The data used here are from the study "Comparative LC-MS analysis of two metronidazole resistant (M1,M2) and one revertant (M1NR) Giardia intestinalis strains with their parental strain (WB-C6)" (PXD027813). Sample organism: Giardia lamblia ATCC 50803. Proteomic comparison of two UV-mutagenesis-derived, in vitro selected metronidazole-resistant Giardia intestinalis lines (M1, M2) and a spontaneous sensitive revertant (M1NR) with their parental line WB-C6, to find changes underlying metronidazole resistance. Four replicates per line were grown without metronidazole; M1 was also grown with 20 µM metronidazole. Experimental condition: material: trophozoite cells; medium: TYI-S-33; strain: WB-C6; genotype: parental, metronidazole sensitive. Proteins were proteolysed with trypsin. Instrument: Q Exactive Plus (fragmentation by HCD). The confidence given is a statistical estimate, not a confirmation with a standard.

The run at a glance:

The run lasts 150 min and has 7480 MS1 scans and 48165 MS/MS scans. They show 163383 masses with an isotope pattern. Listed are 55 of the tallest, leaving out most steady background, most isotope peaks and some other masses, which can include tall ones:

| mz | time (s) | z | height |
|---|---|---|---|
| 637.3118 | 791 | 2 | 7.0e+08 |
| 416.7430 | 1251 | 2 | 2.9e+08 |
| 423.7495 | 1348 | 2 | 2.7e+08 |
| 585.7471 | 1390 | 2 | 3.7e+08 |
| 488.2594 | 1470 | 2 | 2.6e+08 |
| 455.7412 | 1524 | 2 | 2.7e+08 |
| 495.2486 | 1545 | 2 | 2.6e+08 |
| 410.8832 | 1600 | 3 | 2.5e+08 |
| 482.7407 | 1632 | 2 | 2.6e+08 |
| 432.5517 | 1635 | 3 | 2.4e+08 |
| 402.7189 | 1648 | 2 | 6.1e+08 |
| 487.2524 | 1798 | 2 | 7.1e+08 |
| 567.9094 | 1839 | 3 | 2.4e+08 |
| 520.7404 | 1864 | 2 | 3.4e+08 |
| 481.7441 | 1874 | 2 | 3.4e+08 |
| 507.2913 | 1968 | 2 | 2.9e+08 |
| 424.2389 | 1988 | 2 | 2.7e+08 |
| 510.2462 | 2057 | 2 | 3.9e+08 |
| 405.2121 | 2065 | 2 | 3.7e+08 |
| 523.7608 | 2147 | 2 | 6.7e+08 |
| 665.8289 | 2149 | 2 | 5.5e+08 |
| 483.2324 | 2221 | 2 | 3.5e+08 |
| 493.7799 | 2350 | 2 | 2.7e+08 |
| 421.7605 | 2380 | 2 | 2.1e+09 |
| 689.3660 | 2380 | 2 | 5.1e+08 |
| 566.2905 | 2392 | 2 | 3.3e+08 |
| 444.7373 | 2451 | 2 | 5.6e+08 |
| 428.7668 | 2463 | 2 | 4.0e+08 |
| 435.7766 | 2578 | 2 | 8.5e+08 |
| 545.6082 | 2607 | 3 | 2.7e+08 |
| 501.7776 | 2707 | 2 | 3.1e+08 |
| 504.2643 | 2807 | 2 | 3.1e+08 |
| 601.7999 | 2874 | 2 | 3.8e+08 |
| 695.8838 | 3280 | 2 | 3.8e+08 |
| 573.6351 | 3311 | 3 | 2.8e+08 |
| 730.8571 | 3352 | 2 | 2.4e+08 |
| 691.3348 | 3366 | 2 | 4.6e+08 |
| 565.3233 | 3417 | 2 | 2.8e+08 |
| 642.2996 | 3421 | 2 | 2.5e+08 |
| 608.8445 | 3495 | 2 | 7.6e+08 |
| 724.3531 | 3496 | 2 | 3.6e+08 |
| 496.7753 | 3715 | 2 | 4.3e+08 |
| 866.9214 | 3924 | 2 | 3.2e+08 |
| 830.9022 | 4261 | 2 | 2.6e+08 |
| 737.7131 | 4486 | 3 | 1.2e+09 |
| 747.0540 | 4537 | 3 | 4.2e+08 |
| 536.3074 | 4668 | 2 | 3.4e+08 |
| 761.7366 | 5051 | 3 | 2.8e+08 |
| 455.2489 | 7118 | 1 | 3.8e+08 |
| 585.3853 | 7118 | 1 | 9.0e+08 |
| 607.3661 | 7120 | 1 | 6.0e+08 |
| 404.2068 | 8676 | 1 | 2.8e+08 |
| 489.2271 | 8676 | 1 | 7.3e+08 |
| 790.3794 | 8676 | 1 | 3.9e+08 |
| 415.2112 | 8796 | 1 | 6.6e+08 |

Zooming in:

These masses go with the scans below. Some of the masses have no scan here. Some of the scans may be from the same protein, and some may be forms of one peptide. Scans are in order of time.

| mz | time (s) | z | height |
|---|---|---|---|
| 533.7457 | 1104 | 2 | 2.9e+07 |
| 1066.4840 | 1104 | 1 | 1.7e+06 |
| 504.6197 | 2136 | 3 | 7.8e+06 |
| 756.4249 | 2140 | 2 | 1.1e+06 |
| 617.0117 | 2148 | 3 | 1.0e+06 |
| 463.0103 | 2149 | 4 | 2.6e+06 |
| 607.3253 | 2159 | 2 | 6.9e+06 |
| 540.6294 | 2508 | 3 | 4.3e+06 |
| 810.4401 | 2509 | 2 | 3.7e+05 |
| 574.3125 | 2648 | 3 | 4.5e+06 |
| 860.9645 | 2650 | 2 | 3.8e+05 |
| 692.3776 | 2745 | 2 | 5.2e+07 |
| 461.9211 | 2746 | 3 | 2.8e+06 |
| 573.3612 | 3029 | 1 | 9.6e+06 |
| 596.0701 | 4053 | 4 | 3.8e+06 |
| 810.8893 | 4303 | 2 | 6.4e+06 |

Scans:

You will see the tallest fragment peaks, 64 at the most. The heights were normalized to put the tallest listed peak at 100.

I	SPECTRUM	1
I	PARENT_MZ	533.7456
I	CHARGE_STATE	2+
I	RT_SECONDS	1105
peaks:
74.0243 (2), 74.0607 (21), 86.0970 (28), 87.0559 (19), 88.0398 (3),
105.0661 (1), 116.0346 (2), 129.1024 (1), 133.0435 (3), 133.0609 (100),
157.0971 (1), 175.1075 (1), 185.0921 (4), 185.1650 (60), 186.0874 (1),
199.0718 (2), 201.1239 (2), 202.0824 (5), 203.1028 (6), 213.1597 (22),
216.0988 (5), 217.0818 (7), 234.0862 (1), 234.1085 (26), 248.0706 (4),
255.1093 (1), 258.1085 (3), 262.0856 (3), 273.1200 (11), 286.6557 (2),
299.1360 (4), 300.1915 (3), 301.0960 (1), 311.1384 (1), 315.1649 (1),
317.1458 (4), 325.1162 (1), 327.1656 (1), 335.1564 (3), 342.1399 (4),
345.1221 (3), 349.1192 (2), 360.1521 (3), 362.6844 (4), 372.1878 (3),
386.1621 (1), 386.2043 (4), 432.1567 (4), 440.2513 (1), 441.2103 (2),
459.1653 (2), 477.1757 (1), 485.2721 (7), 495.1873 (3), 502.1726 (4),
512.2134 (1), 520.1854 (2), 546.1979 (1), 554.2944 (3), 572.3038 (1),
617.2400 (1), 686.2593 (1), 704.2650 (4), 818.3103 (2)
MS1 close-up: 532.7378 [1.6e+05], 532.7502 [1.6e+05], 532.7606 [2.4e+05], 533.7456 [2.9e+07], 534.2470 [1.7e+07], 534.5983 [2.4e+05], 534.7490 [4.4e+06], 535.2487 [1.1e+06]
Fragment annotation: 133.0609 (y1) | 234.1085 (y2) | 335.1564 (y3) | 495.1873 (y4) | 213.1597 (b2) | 300.1915 (b3) | 485.2721 (b5) | 572.3038 (b6) | 116.0346 (y1-NH3) | 216.0988 (y2-H2O) | 217.0818 (y2-NH3) | 317.1458 (y3-H2O) | 477.1757 (y4-H2O) | 554.2944 (b6-H2O) | 185.1650 (a2) | 175.1075 (internal TT-CO) | 185.0921 (internal TT-H2O) | 186.0874 (internal NA) | 201.1239 (internal IS) | 202.0824 (internal SN) | 203.1028 (internal TT) | 248.0706 (internal SC(cam)) | 255.1093 (internal SNA-H2O) | 262.0856 (internal C(cam)T) | 273.1200 (internal SNA) | 315.1649 (internal ISN) | 349.1192 (internal SC(cam)T) | 360.1521 (internal SNAS) | 386.2043 (internal ISNA) | 74.0607 (imm T) | 86.0970 (imm L/I) | 87.0559 (imm N) | 133.0435 (imm C(cam))
Best hit: VISNASC(cam)TTN
Match confidence: 0.99
Source protein: Glyceraldehyde-3-phosphate dehydrogenase 1 (GAP1, P53429)

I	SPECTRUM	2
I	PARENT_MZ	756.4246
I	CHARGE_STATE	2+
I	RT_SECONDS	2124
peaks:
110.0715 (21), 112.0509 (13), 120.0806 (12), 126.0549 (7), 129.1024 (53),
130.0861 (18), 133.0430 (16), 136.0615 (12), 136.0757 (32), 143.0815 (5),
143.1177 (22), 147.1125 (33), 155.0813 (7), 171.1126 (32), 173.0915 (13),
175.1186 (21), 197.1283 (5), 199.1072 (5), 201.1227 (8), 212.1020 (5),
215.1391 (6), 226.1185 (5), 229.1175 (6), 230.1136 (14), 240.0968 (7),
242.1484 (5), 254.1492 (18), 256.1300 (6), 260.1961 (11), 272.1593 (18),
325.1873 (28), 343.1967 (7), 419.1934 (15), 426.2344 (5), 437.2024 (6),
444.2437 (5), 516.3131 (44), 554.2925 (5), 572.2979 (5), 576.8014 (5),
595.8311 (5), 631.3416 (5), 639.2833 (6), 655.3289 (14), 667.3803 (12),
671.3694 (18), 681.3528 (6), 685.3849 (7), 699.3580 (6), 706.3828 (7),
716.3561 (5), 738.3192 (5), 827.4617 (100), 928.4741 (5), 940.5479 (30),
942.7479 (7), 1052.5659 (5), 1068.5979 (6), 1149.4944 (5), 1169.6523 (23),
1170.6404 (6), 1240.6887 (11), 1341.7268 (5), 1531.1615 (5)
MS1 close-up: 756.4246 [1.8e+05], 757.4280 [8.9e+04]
Fragment annotation: 147.1125 (y1) | 516.3131 (y5) | 631.3416 (y6) | 827.4617 (y8) | 940.5479 (y9) | 1068.5979 (y10) | 1169.6523 (y11) | 1240.6887 (y12) | 1341.7268 (y13) | 671.3694 (y13²⁺) | 171.1126 (b2) | 272.1593 (b3) | 343.1967 (b4) | 444.2437 (b5) | 572.2979 (b6) | 685.3849 (b7) | 129.1024 (y1-H2O) | 130.0861 (y1-NH3) | 254.1492 (b3-H2O) | 325.1873 (b4-H2O) | 426.2344 (b5-H2O) | 554.2925 (b6-H2O) | 667.3803 (b7-H2O) | 143.1177 (a2) | 155.0813 (internal GP) | 173.0915 (internal TA) | 197.1283 (internal PV) | 201.1227 (internal VT) | 212.1020 (internal TQ-H2O) | 230.1136 (internal TQ) | 242.1484 (internal QL)
Best hit: AVTATQLPVDGPSKK
Match confidence: 0.99
Source protein: Glyceraldehyde-3-phosphate dehydrogenase 1 (GAP1, P53429)

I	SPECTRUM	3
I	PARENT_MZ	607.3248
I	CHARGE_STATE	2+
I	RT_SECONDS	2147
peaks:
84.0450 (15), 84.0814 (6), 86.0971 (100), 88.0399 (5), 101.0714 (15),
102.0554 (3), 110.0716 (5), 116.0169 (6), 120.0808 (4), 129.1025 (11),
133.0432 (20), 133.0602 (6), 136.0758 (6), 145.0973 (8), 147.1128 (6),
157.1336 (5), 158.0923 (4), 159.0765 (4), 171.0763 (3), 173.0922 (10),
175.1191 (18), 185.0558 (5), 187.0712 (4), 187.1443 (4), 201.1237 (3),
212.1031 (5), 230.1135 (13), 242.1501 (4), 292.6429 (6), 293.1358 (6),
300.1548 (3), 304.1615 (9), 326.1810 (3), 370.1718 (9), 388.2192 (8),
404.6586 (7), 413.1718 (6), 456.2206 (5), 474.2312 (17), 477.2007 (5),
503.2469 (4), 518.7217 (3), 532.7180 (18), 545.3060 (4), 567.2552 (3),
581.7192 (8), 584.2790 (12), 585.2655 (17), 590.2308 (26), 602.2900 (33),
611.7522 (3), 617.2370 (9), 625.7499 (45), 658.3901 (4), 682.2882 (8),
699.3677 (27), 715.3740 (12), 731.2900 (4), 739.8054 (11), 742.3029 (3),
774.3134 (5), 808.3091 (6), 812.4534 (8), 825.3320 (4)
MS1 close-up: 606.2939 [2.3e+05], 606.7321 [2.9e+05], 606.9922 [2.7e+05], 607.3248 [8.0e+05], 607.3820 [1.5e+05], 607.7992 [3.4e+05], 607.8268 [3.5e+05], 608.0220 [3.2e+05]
Fragment annotation: 147.1128 (y1) | 388.2192 (y4) | 503.2469 (y5) | 699.3677 (y7) | 812.4534 (y8) | 173.0922 (b2) | 129.1025 (y1-H2O) | 145.0973 (a2) | 84.0450 (imm Q-NH3) | 84.0814 (imm K-NH3) | 86.0971 (imm L/I) | 88.0399 (imm D) | 101.0714 (imm Q)
Best hit: TATQLPVDGPSK
Match confidence: 0.75
Source protein: Glyceraldehyde-3-phosphate dehydrogenase 1 (GAP1, P53429), if the peptide is right

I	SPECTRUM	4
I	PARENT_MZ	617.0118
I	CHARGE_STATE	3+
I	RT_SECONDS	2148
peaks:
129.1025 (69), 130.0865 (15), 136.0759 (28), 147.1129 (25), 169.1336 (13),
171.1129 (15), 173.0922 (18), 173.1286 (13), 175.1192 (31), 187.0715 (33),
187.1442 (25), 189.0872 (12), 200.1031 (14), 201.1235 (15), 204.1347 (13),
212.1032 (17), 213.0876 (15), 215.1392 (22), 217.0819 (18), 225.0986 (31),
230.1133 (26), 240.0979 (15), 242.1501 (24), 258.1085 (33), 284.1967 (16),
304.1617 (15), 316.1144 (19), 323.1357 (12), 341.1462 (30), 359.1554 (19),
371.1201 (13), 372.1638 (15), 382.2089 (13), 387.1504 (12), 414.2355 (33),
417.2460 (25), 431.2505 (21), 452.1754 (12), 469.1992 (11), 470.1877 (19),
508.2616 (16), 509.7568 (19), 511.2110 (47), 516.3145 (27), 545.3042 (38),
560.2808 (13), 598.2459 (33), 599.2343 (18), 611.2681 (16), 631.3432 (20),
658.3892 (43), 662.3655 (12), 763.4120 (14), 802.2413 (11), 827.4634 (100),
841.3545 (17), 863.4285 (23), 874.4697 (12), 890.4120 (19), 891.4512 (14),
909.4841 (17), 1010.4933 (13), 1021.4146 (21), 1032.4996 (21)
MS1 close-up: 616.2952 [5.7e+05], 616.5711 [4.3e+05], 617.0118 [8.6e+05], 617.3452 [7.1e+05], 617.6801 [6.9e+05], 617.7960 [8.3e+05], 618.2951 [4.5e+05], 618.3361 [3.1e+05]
Compared with scan 2, the neutral mass is about 337.18 Da heavier. Shared peaks include that scan's y1, y5, y6 and y8. Moved by the same mass: that scan's b6 to 909.4841 (b9 here).
Fragment annotation: 147.1129 (y1) | 516.3145 (y5) | 631.3432 (y6) | 827.4634 (y8) | 414.2355 (y8²⁺) | 201.1235 (b2) | 909.4841 (b9) | 129.1025 (y1-H2O) | 130.0865 (y1-NH3) | 662.3655 (b7-H2O) | 763.4120 (b8-H2O) | 382.2089 (b8-H2O²⁺) | 173.1286 (a2)
Best hit: TVHAVTATQLPVDGPSKK
Match confidence: 0.90
Source protein: Glyceraldehyde-3-phosphate dehydrogenase 1 (GAP1, P53429)

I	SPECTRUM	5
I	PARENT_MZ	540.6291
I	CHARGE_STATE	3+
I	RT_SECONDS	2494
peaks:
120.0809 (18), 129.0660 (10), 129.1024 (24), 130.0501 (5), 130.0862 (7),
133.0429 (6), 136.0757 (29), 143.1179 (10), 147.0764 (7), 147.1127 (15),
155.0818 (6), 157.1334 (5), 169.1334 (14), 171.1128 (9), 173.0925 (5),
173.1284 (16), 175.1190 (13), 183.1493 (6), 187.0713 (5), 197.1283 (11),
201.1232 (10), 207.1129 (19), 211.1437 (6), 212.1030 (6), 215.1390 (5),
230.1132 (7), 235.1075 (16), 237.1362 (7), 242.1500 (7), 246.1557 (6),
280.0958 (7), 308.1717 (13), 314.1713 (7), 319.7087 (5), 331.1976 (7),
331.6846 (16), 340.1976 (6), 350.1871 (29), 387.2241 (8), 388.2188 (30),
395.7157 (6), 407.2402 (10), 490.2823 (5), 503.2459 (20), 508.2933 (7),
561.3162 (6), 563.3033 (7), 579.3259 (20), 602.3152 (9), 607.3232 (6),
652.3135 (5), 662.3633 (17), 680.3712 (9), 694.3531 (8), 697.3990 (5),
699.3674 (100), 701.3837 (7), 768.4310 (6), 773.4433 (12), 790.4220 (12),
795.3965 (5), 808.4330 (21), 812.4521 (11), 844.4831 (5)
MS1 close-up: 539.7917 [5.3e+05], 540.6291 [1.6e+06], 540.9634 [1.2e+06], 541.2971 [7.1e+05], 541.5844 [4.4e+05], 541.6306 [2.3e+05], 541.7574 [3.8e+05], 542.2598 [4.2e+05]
Fragment annotation: 147.1127 (y1) | 331.1976 (y3) | 388.2188 (y4) | 503.2459 (y5) | 602.3152 (y6) | 699.3674 (y7) | 350.1871 (y7²⁺) | 812.4521 (y8) | 607.3232 (y12²⁺) | 237.1362 (b2) | 308.1717 (b3) | 407.2402 (b4) | 508.2933 (b5) | 579.3259 (b6) | 680.3712 (b7) | 808.4330 (b8) | 129.1024 (y1-H2O) | 130.0862 (y1-NH3) | 314.1713 (y3-NH3) | 490.2823 (b5-H2O) | 561.3162 (b6-H2O) | 662.3633 (b7-H2O) | 331.6846 (b7-H2O²⁺) | 790.4220 (b8-H2O) | 395.7157 (b8-H2O²⁺) | 143.1179 (internal AV-CO) | 155.0818 (internal GP) | 169.1334 (internal PV-CO) | 171.1128 (internal AV) | 173.0925 (internal TA) | 173.1284 (internal VT-CO) | 183.1493 (internal LP-CO) | 197.1283 (internal PV) | 201.1232 (internal VT) | 211.1437 (internal LP) | 212.1030 (internal TQ-H2O) | 230.1132 (internal TQ) | 242.1500 (internal QL)
Best hit: VHAVTATQLPVDGPSK
Match confidence: 0.99
Source protein: Glyceraldehyde-3-phosphate dehydrogenase 1 (GAP1, P53429)

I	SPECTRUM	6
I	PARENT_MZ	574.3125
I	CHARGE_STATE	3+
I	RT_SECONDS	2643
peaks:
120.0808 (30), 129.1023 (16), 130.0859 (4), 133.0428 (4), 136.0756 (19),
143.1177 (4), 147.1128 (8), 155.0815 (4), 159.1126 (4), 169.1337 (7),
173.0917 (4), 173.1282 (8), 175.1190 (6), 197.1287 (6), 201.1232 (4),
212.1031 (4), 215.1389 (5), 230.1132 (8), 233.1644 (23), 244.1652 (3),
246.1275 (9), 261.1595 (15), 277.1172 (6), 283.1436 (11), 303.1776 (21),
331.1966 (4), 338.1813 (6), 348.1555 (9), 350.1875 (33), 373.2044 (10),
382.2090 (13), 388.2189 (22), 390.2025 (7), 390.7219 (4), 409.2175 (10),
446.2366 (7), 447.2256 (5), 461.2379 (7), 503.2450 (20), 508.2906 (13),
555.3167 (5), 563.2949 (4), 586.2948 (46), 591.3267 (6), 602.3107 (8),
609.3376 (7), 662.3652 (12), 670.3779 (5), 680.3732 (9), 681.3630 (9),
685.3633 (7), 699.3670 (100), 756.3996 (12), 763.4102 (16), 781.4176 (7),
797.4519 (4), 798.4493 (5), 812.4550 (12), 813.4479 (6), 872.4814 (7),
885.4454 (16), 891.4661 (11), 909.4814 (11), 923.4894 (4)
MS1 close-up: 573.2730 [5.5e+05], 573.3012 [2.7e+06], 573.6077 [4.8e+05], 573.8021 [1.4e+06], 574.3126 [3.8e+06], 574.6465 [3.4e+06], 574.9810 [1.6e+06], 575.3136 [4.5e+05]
Against scan 5, this peptide measures about 101.05 Da heavier. The peaks in common include that scan's y1, y3, y4, y5, y6, y7, y7²⁺ and y8. Moved by the same mass: that scan's b2 to 338.1813 (b3 here), b3 to 409.2175 (b4 here), b4 to 508.2906 (b5 here), b5 to 609.3376 (b6 here), b6 to 680.3732 (b7 here).
Fragment annotation: 147.1128 (y1) | 331.1966 (y3) | 388.2189 (y4) | 503.2450 (y5) | 602.3107 (y6) | 699.3670 (y7) | 350.1875 (y7²⁺) | 812.4550 (y8) | 201.1232 (b2) | 338.1813 (b3) | 409.2175 (b4) | 508.2906 (b5) | 609.3376 (b6) | 680.3732 (b7) | 781.4176 (b8) | 909.4814 (b9) | 129.1023 (y1-H2O) | 130.0859 (y1-NH3) | 681.3630 (y7-H2O) | 923.4894 (y9-NH3) | 591.3267 (b6-H2O) | 662.3652 (b7-H2O) | 763.4102 (b8-H2O) | 382.2090 (b8-H2O²⁺) | 891.4661 (b9-H2O) | 446.2366 (b9-H2O²⁺) | 173.1282 (a2) | 155.0815 (internal GP) | 169.1337 (internal PV-CO) | 173.0917 (internal TA) | 197.1287 (internal PV) | 212.1031 (internal TQ-H2O) | 230.1132 (internal TQ)
Best hit: TVHAVTATQLPVDGPSK
Match confidence: 0.99
Source protein: Glyceraldehyde-3-phosphate dehydrogenase 1 (GAP1, P53429)

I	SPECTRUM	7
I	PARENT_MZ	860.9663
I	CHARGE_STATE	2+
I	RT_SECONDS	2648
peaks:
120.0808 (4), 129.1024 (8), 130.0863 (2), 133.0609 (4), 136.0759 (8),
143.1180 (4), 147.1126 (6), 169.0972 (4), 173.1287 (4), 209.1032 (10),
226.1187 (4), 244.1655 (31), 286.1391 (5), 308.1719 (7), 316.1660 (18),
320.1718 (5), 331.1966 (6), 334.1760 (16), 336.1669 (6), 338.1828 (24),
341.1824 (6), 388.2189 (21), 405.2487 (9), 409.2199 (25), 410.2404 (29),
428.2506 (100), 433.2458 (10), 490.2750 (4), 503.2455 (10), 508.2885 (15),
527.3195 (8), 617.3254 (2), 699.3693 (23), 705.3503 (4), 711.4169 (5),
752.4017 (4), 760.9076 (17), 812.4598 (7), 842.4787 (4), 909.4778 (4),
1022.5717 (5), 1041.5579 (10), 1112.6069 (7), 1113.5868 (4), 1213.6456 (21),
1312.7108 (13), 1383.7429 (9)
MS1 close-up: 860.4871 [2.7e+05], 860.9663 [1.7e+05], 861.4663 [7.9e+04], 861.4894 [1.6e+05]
The same neutral mass as scan 6, in a different charge state and at about the same time. The peaks in common include scan 6's b5, b9, y1, y3, y4, y5, y7 and y8.
Fragment annotation: 147.1126 (y1) | 331.1966 (y3) | 388.2189 (y4) | 503.2455 (y5) | 699.3693 (y7) | 812.4598 (y8) | 1041.5579 (y10) | 1112.6069 (y11) | 1213.6456 (y12) | 1312.7108 (y13) | 1383.7429 (y14) | 760.9076 (y15²⁺) | 338.1828 (b3) | 409.2199 (b4) | 508.2885 (b5) | 909.4778 (b9) | 1022.5717 (b10) | 129.1024 (y1-H2O) | 130.0863 (y1-NH3) | 752.4017 (y15-NH3²⁺) | 320.1718 (b3-H2O) | 490.2750 (b5-H2O) | 173.1287 (a2) | 209.1032 (internal HA) | 308.1719 (internal VHA)
Best hit: TVHAVTATQLPVDGPSK
Match confidence: 0.99
Source protein: Glyceraldehyde-3-phosphate dehydrogenase 1 (GAP1, P53429)

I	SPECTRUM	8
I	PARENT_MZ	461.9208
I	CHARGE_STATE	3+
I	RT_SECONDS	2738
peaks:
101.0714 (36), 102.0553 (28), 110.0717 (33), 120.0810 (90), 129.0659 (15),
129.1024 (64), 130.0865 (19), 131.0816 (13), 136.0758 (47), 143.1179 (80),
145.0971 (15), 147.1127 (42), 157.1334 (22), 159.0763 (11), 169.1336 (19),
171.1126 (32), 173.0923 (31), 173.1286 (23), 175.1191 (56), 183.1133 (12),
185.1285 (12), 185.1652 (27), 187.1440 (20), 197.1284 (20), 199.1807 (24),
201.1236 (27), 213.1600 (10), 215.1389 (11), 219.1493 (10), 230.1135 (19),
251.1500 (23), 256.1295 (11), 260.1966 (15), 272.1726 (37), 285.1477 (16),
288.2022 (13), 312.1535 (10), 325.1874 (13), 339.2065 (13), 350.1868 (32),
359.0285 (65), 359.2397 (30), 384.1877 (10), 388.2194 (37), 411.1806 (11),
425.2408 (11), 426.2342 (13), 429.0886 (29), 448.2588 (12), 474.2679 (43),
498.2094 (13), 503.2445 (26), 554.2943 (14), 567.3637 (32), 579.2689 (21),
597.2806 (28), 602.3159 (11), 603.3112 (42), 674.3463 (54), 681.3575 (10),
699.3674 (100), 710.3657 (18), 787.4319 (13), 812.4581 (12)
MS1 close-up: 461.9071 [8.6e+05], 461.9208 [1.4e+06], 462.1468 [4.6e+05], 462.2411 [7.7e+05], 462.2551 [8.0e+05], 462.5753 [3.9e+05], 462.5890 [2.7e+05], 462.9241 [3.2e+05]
Compared with scan 2, the neutral mass is about 128.09 Da lighter. The peaks in common include that scan's b2 and y1. Shifted by that mass: scan 2's y5 to 388.2194 (y4 here), y6 to 503.2445 (y5 here), y8 to 699.3674 (y7 here), y9 to 812.4581 (y8 here).
Fragment annotation: 147.1127 (y1) | 388.2194 (y4) | 503.2445 (y5) | 602.3159 (y6) | 699.3674 (y7) | 350.1868 (y7²⁺) | 812.4581 (y8) | 171.1126 (b2) | 129.1024 (y1-H2O) | 130.0865 (y1-NH3) | 681.3575 (y7-H2O) | 325.1874 (b4-H2O) | 426.2342 (b5-H2O) | 554.2943 (b6-H2O) | 143.1179 (a2) | 312.1535 (internal PVD) | 425.2408 (internal LPVD) | 101.0714 (imm Q)
Best hit: AVTATQLPVDGPSK
Match confidence: 0.99
Source protein: Glyceraldehyde-3-phosphate dehydrogenase 1 (GAP1, P53429)

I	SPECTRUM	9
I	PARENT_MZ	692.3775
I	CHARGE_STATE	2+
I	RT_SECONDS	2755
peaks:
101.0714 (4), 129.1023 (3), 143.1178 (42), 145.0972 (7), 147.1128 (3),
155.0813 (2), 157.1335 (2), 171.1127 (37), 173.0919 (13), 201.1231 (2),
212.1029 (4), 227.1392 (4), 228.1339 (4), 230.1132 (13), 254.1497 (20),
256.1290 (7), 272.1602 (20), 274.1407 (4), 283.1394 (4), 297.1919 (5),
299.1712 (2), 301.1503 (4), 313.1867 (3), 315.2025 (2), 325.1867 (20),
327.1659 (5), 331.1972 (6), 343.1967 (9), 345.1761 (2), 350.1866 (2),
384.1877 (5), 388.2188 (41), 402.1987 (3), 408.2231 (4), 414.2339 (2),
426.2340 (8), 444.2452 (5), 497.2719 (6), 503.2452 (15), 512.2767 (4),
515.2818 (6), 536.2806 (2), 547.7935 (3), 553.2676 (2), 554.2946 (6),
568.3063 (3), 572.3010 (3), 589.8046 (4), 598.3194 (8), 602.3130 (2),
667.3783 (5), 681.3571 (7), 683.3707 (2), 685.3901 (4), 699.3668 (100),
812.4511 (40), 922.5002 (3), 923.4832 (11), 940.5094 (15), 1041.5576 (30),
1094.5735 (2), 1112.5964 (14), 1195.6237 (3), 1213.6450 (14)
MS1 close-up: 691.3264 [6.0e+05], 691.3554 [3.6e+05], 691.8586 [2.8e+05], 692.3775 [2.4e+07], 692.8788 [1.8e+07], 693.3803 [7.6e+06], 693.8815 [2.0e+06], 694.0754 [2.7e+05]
Same neutral mass as scan 8, at another charge and at about the same time. Recurring here: scan 8's b2, y1, y4, y5, y6, y7, y7²⁺ and y8.
Fragment annotation: 147.1128 (y1) | 331.1972 (y3) | 388.2188 (y4) | 503.2452 (y5) | 602.3130 (y6) | 699.3668 (y7) | 350.1866 (y7²⁺) | 812.4511 (y8) | 940.5094 (y9) | 1041.5576 (y10) | 1112.5964 (y11) | 1213.6450 (y12) | 171.1127 (b2) | 272.1602 (b3) | 343.1967 (b4) | 444.2452 (b5) | 572.3010 (b6) | 685.3901 (b7) | 129.1023 (y1-H2O) | 313.1867 (y3-H2O) | 681.3571 (y7-H2O) | 922.5002 (y9-H2O) | 923.4832 (y9-NH3) | 512.2767 (y10-H2O²⁺) | 1094.5735 (y11-H2O) | 547.7935 (y11-H2O²⁺) | 1195.6237 (y12-H2O) | 598.3194 (y12-H2O²⁺) | 254.1497 (b3-H2O) | 325.1867 (b4-H2O) | 426.2340 (b5-H2O) | 554.2946 (b6-H2O) | 667.3783 (b7-H2O) | 143.1178 (a2) | 315.2025 (a4) | 683.3707 (p-H2O²⁺) | 145.0972 (internal TA-CO) | 155.0813 (internal GP) | 173.0919 (internal TA) | 201.1231 (internal VT) | 212.1029 (internal TQ-H2O) | 230.1132 (internal TQ) | 256.1290 (internal TAT-H2O) | 274.1407 (internal TAT) | 283.1394 (internal ATQ-H2O) | 301.1503 (internal ATQ) | 402.1987 (internal TATQ) | 414.2339 (internal ATQL) | 101.0714 (imm Q)
Best hit: AVTATQLPVDGPSK
Match confidence: 0.99
Source protein: Glyceraldehyde-3-phosphate dehydrogenase 1 (GAP1, P53429)

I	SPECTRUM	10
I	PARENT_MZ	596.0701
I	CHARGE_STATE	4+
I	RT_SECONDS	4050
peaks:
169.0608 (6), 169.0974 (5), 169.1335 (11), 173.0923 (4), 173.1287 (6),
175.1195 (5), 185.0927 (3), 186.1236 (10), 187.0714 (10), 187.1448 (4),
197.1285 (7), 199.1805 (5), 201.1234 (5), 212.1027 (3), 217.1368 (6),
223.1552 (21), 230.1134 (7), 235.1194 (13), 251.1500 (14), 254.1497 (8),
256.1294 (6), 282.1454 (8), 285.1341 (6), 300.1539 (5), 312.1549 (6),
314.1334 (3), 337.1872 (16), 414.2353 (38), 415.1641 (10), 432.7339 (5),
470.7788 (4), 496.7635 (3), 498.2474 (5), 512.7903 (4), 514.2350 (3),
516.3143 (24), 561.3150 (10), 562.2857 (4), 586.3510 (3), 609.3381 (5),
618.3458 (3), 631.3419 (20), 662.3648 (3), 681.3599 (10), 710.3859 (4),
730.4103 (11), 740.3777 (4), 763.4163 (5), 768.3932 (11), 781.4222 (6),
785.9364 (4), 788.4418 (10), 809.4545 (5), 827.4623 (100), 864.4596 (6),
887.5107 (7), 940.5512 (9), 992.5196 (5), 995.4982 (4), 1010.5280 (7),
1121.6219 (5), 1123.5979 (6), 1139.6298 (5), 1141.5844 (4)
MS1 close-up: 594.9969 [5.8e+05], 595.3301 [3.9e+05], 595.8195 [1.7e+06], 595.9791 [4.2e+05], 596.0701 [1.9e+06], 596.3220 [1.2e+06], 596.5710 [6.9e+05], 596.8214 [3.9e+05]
Fragment annotation: 516.3143 (y5) | 631.3419 (y6) | 730.4103 (y7) | 827.4623 (y8) | 414.2353 (y8²⁺) | 940.5512 (y9) | 470.7788 (y9²⁺) | 187.0714 (b2) | 300.1539 (b3) | 809.4545 (y8-H2O) | 662.3648 (y13-H2O²⁺) | 169.0608 (b2-H2O) | 282.1454 (b3-H2O) | 514.2350 (b5-H2O) | 768.3932 (b15-H2O²⁺) | 169.1335 (internal PV-CO) | 173.0923 (internal TA) | 173.1287 (internal TV-CO) | 185.0927 (internal PS) | 197.1285 (internal PV) | 201.1234 (internal TV) | 212.1027 (internal TQ-H2O) | 230.1134 (internal TQ) | 312.1549 (internal PVD)
Best hit: EGLMTTVHAVTATQLPVDGPSKK at M+1
Match confidence: 0.90
Source protein: Glyceraldehyde-3-phosphate dehydrogenase 1 (GAP1, P53429)

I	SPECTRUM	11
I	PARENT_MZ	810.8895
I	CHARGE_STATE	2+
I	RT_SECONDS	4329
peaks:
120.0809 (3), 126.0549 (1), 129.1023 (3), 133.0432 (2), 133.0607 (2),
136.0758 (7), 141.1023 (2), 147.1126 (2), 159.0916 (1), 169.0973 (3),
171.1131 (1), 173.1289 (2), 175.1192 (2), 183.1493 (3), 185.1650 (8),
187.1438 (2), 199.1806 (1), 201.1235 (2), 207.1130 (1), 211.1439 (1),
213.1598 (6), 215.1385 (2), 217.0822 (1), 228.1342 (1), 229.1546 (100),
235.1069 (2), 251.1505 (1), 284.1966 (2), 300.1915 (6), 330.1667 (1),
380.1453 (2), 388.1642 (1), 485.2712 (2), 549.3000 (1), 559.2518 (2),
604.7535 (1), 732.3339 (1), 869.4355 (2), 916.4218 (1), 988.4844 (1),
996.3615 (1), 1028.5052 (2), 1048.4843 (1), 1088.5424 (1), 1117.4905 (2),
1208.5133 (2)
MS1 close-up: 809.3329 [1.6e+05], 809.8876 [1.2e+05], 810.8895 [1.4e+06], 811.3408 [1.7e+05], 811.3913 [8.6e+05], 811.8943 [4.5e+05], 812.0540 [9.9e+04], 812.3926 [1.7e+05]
Compared with scan 1, this peptide measures about 554.29 Da heavier. The peaks in common include that scan's b2, b3 and b5.
Fragment annotation: 229.1546 (y2) | 213.1598 (b2) | 300.1915 (b3) | 485.2712 (b5) | 732.3339 (b7) | 1208.5133 (b11) | 211.1439 (y2-H2O) | 916.4218 (b9-H2O) | 185.1650 (a2) | 141.1023 (internal AP-CO) | 169.0973 (internal AP) | 173.1289 (internal IS-CO) | 201.1235 (internal IS) | 388.1642 (internal NC(cam)L) | 133.0432 (imm C(cam))
Best hit: VISNASC(cam)TTNC(cam)LAPL
Match confidence: 0.99
Source protein: Glyceraldehyde-3-phosphate dehydrogenase 1 (GAP1, P53429)

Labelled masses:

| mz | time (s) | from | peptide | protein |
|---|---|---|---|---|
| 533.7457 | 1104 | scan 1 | VISNASC(cam)TTN | GAP1 |
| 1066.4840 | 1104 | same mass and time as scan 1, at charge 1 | VISNASC(cam)TTN | GAP1 |
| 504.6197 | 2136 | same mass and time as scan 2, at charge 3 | AVTATQLPVDGPSKK | GAP1 |
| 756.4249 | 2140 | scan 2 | AVTATQLPVDGPSKK | GAP1 |
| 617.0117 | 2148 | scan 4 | TVHAVTATQLPVDGPSKK | GAP1 |
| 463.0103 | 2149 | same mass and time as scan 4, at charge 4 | TVHAVTATQLPVDGPSKK | GAP1 |
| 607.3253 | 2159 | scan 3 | TATQLPVDGPSK (uncertain) | GAP1, if the peptide is right |
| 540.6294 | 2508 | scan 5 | VHAVTATQLPVDGPSK | GAP1 |
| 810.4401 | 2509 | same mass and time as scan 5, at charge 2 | VHAVTATQLPVDGPSK | GAP1 |
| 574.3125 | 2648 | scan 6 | TVHAVTATQLPVDGPSK | GAP1 |
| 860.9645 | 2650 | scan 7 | TVHAVTATQLPVDGPSK | GAP1 |
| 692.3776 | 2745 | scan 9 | AVTATQLPVDGPSK | GAP1 |
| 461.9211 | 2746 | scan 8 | AVTATQLPVDGPSK | GAP1 |
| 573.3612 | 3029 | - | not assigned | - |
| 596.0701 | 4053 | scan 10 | EGLMTTVHAVTATQLPVDGPSKK at M+1 | GAP1 |
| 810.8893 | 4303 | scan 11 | VISNASC(cam)TTNC(cam)LAPL | GAP1 |

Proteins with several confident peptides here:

- Scans 1, 2, 4, 5, 6, 7, 8, 9, 10 and 11: 8 peptides of Glyceraldehyde-3-phosphate dehydrogenase 1 (GAP1, P53429). These scans cover residues 146-160 and 172-194 of its 337 residues. Scan 3 may belong here too.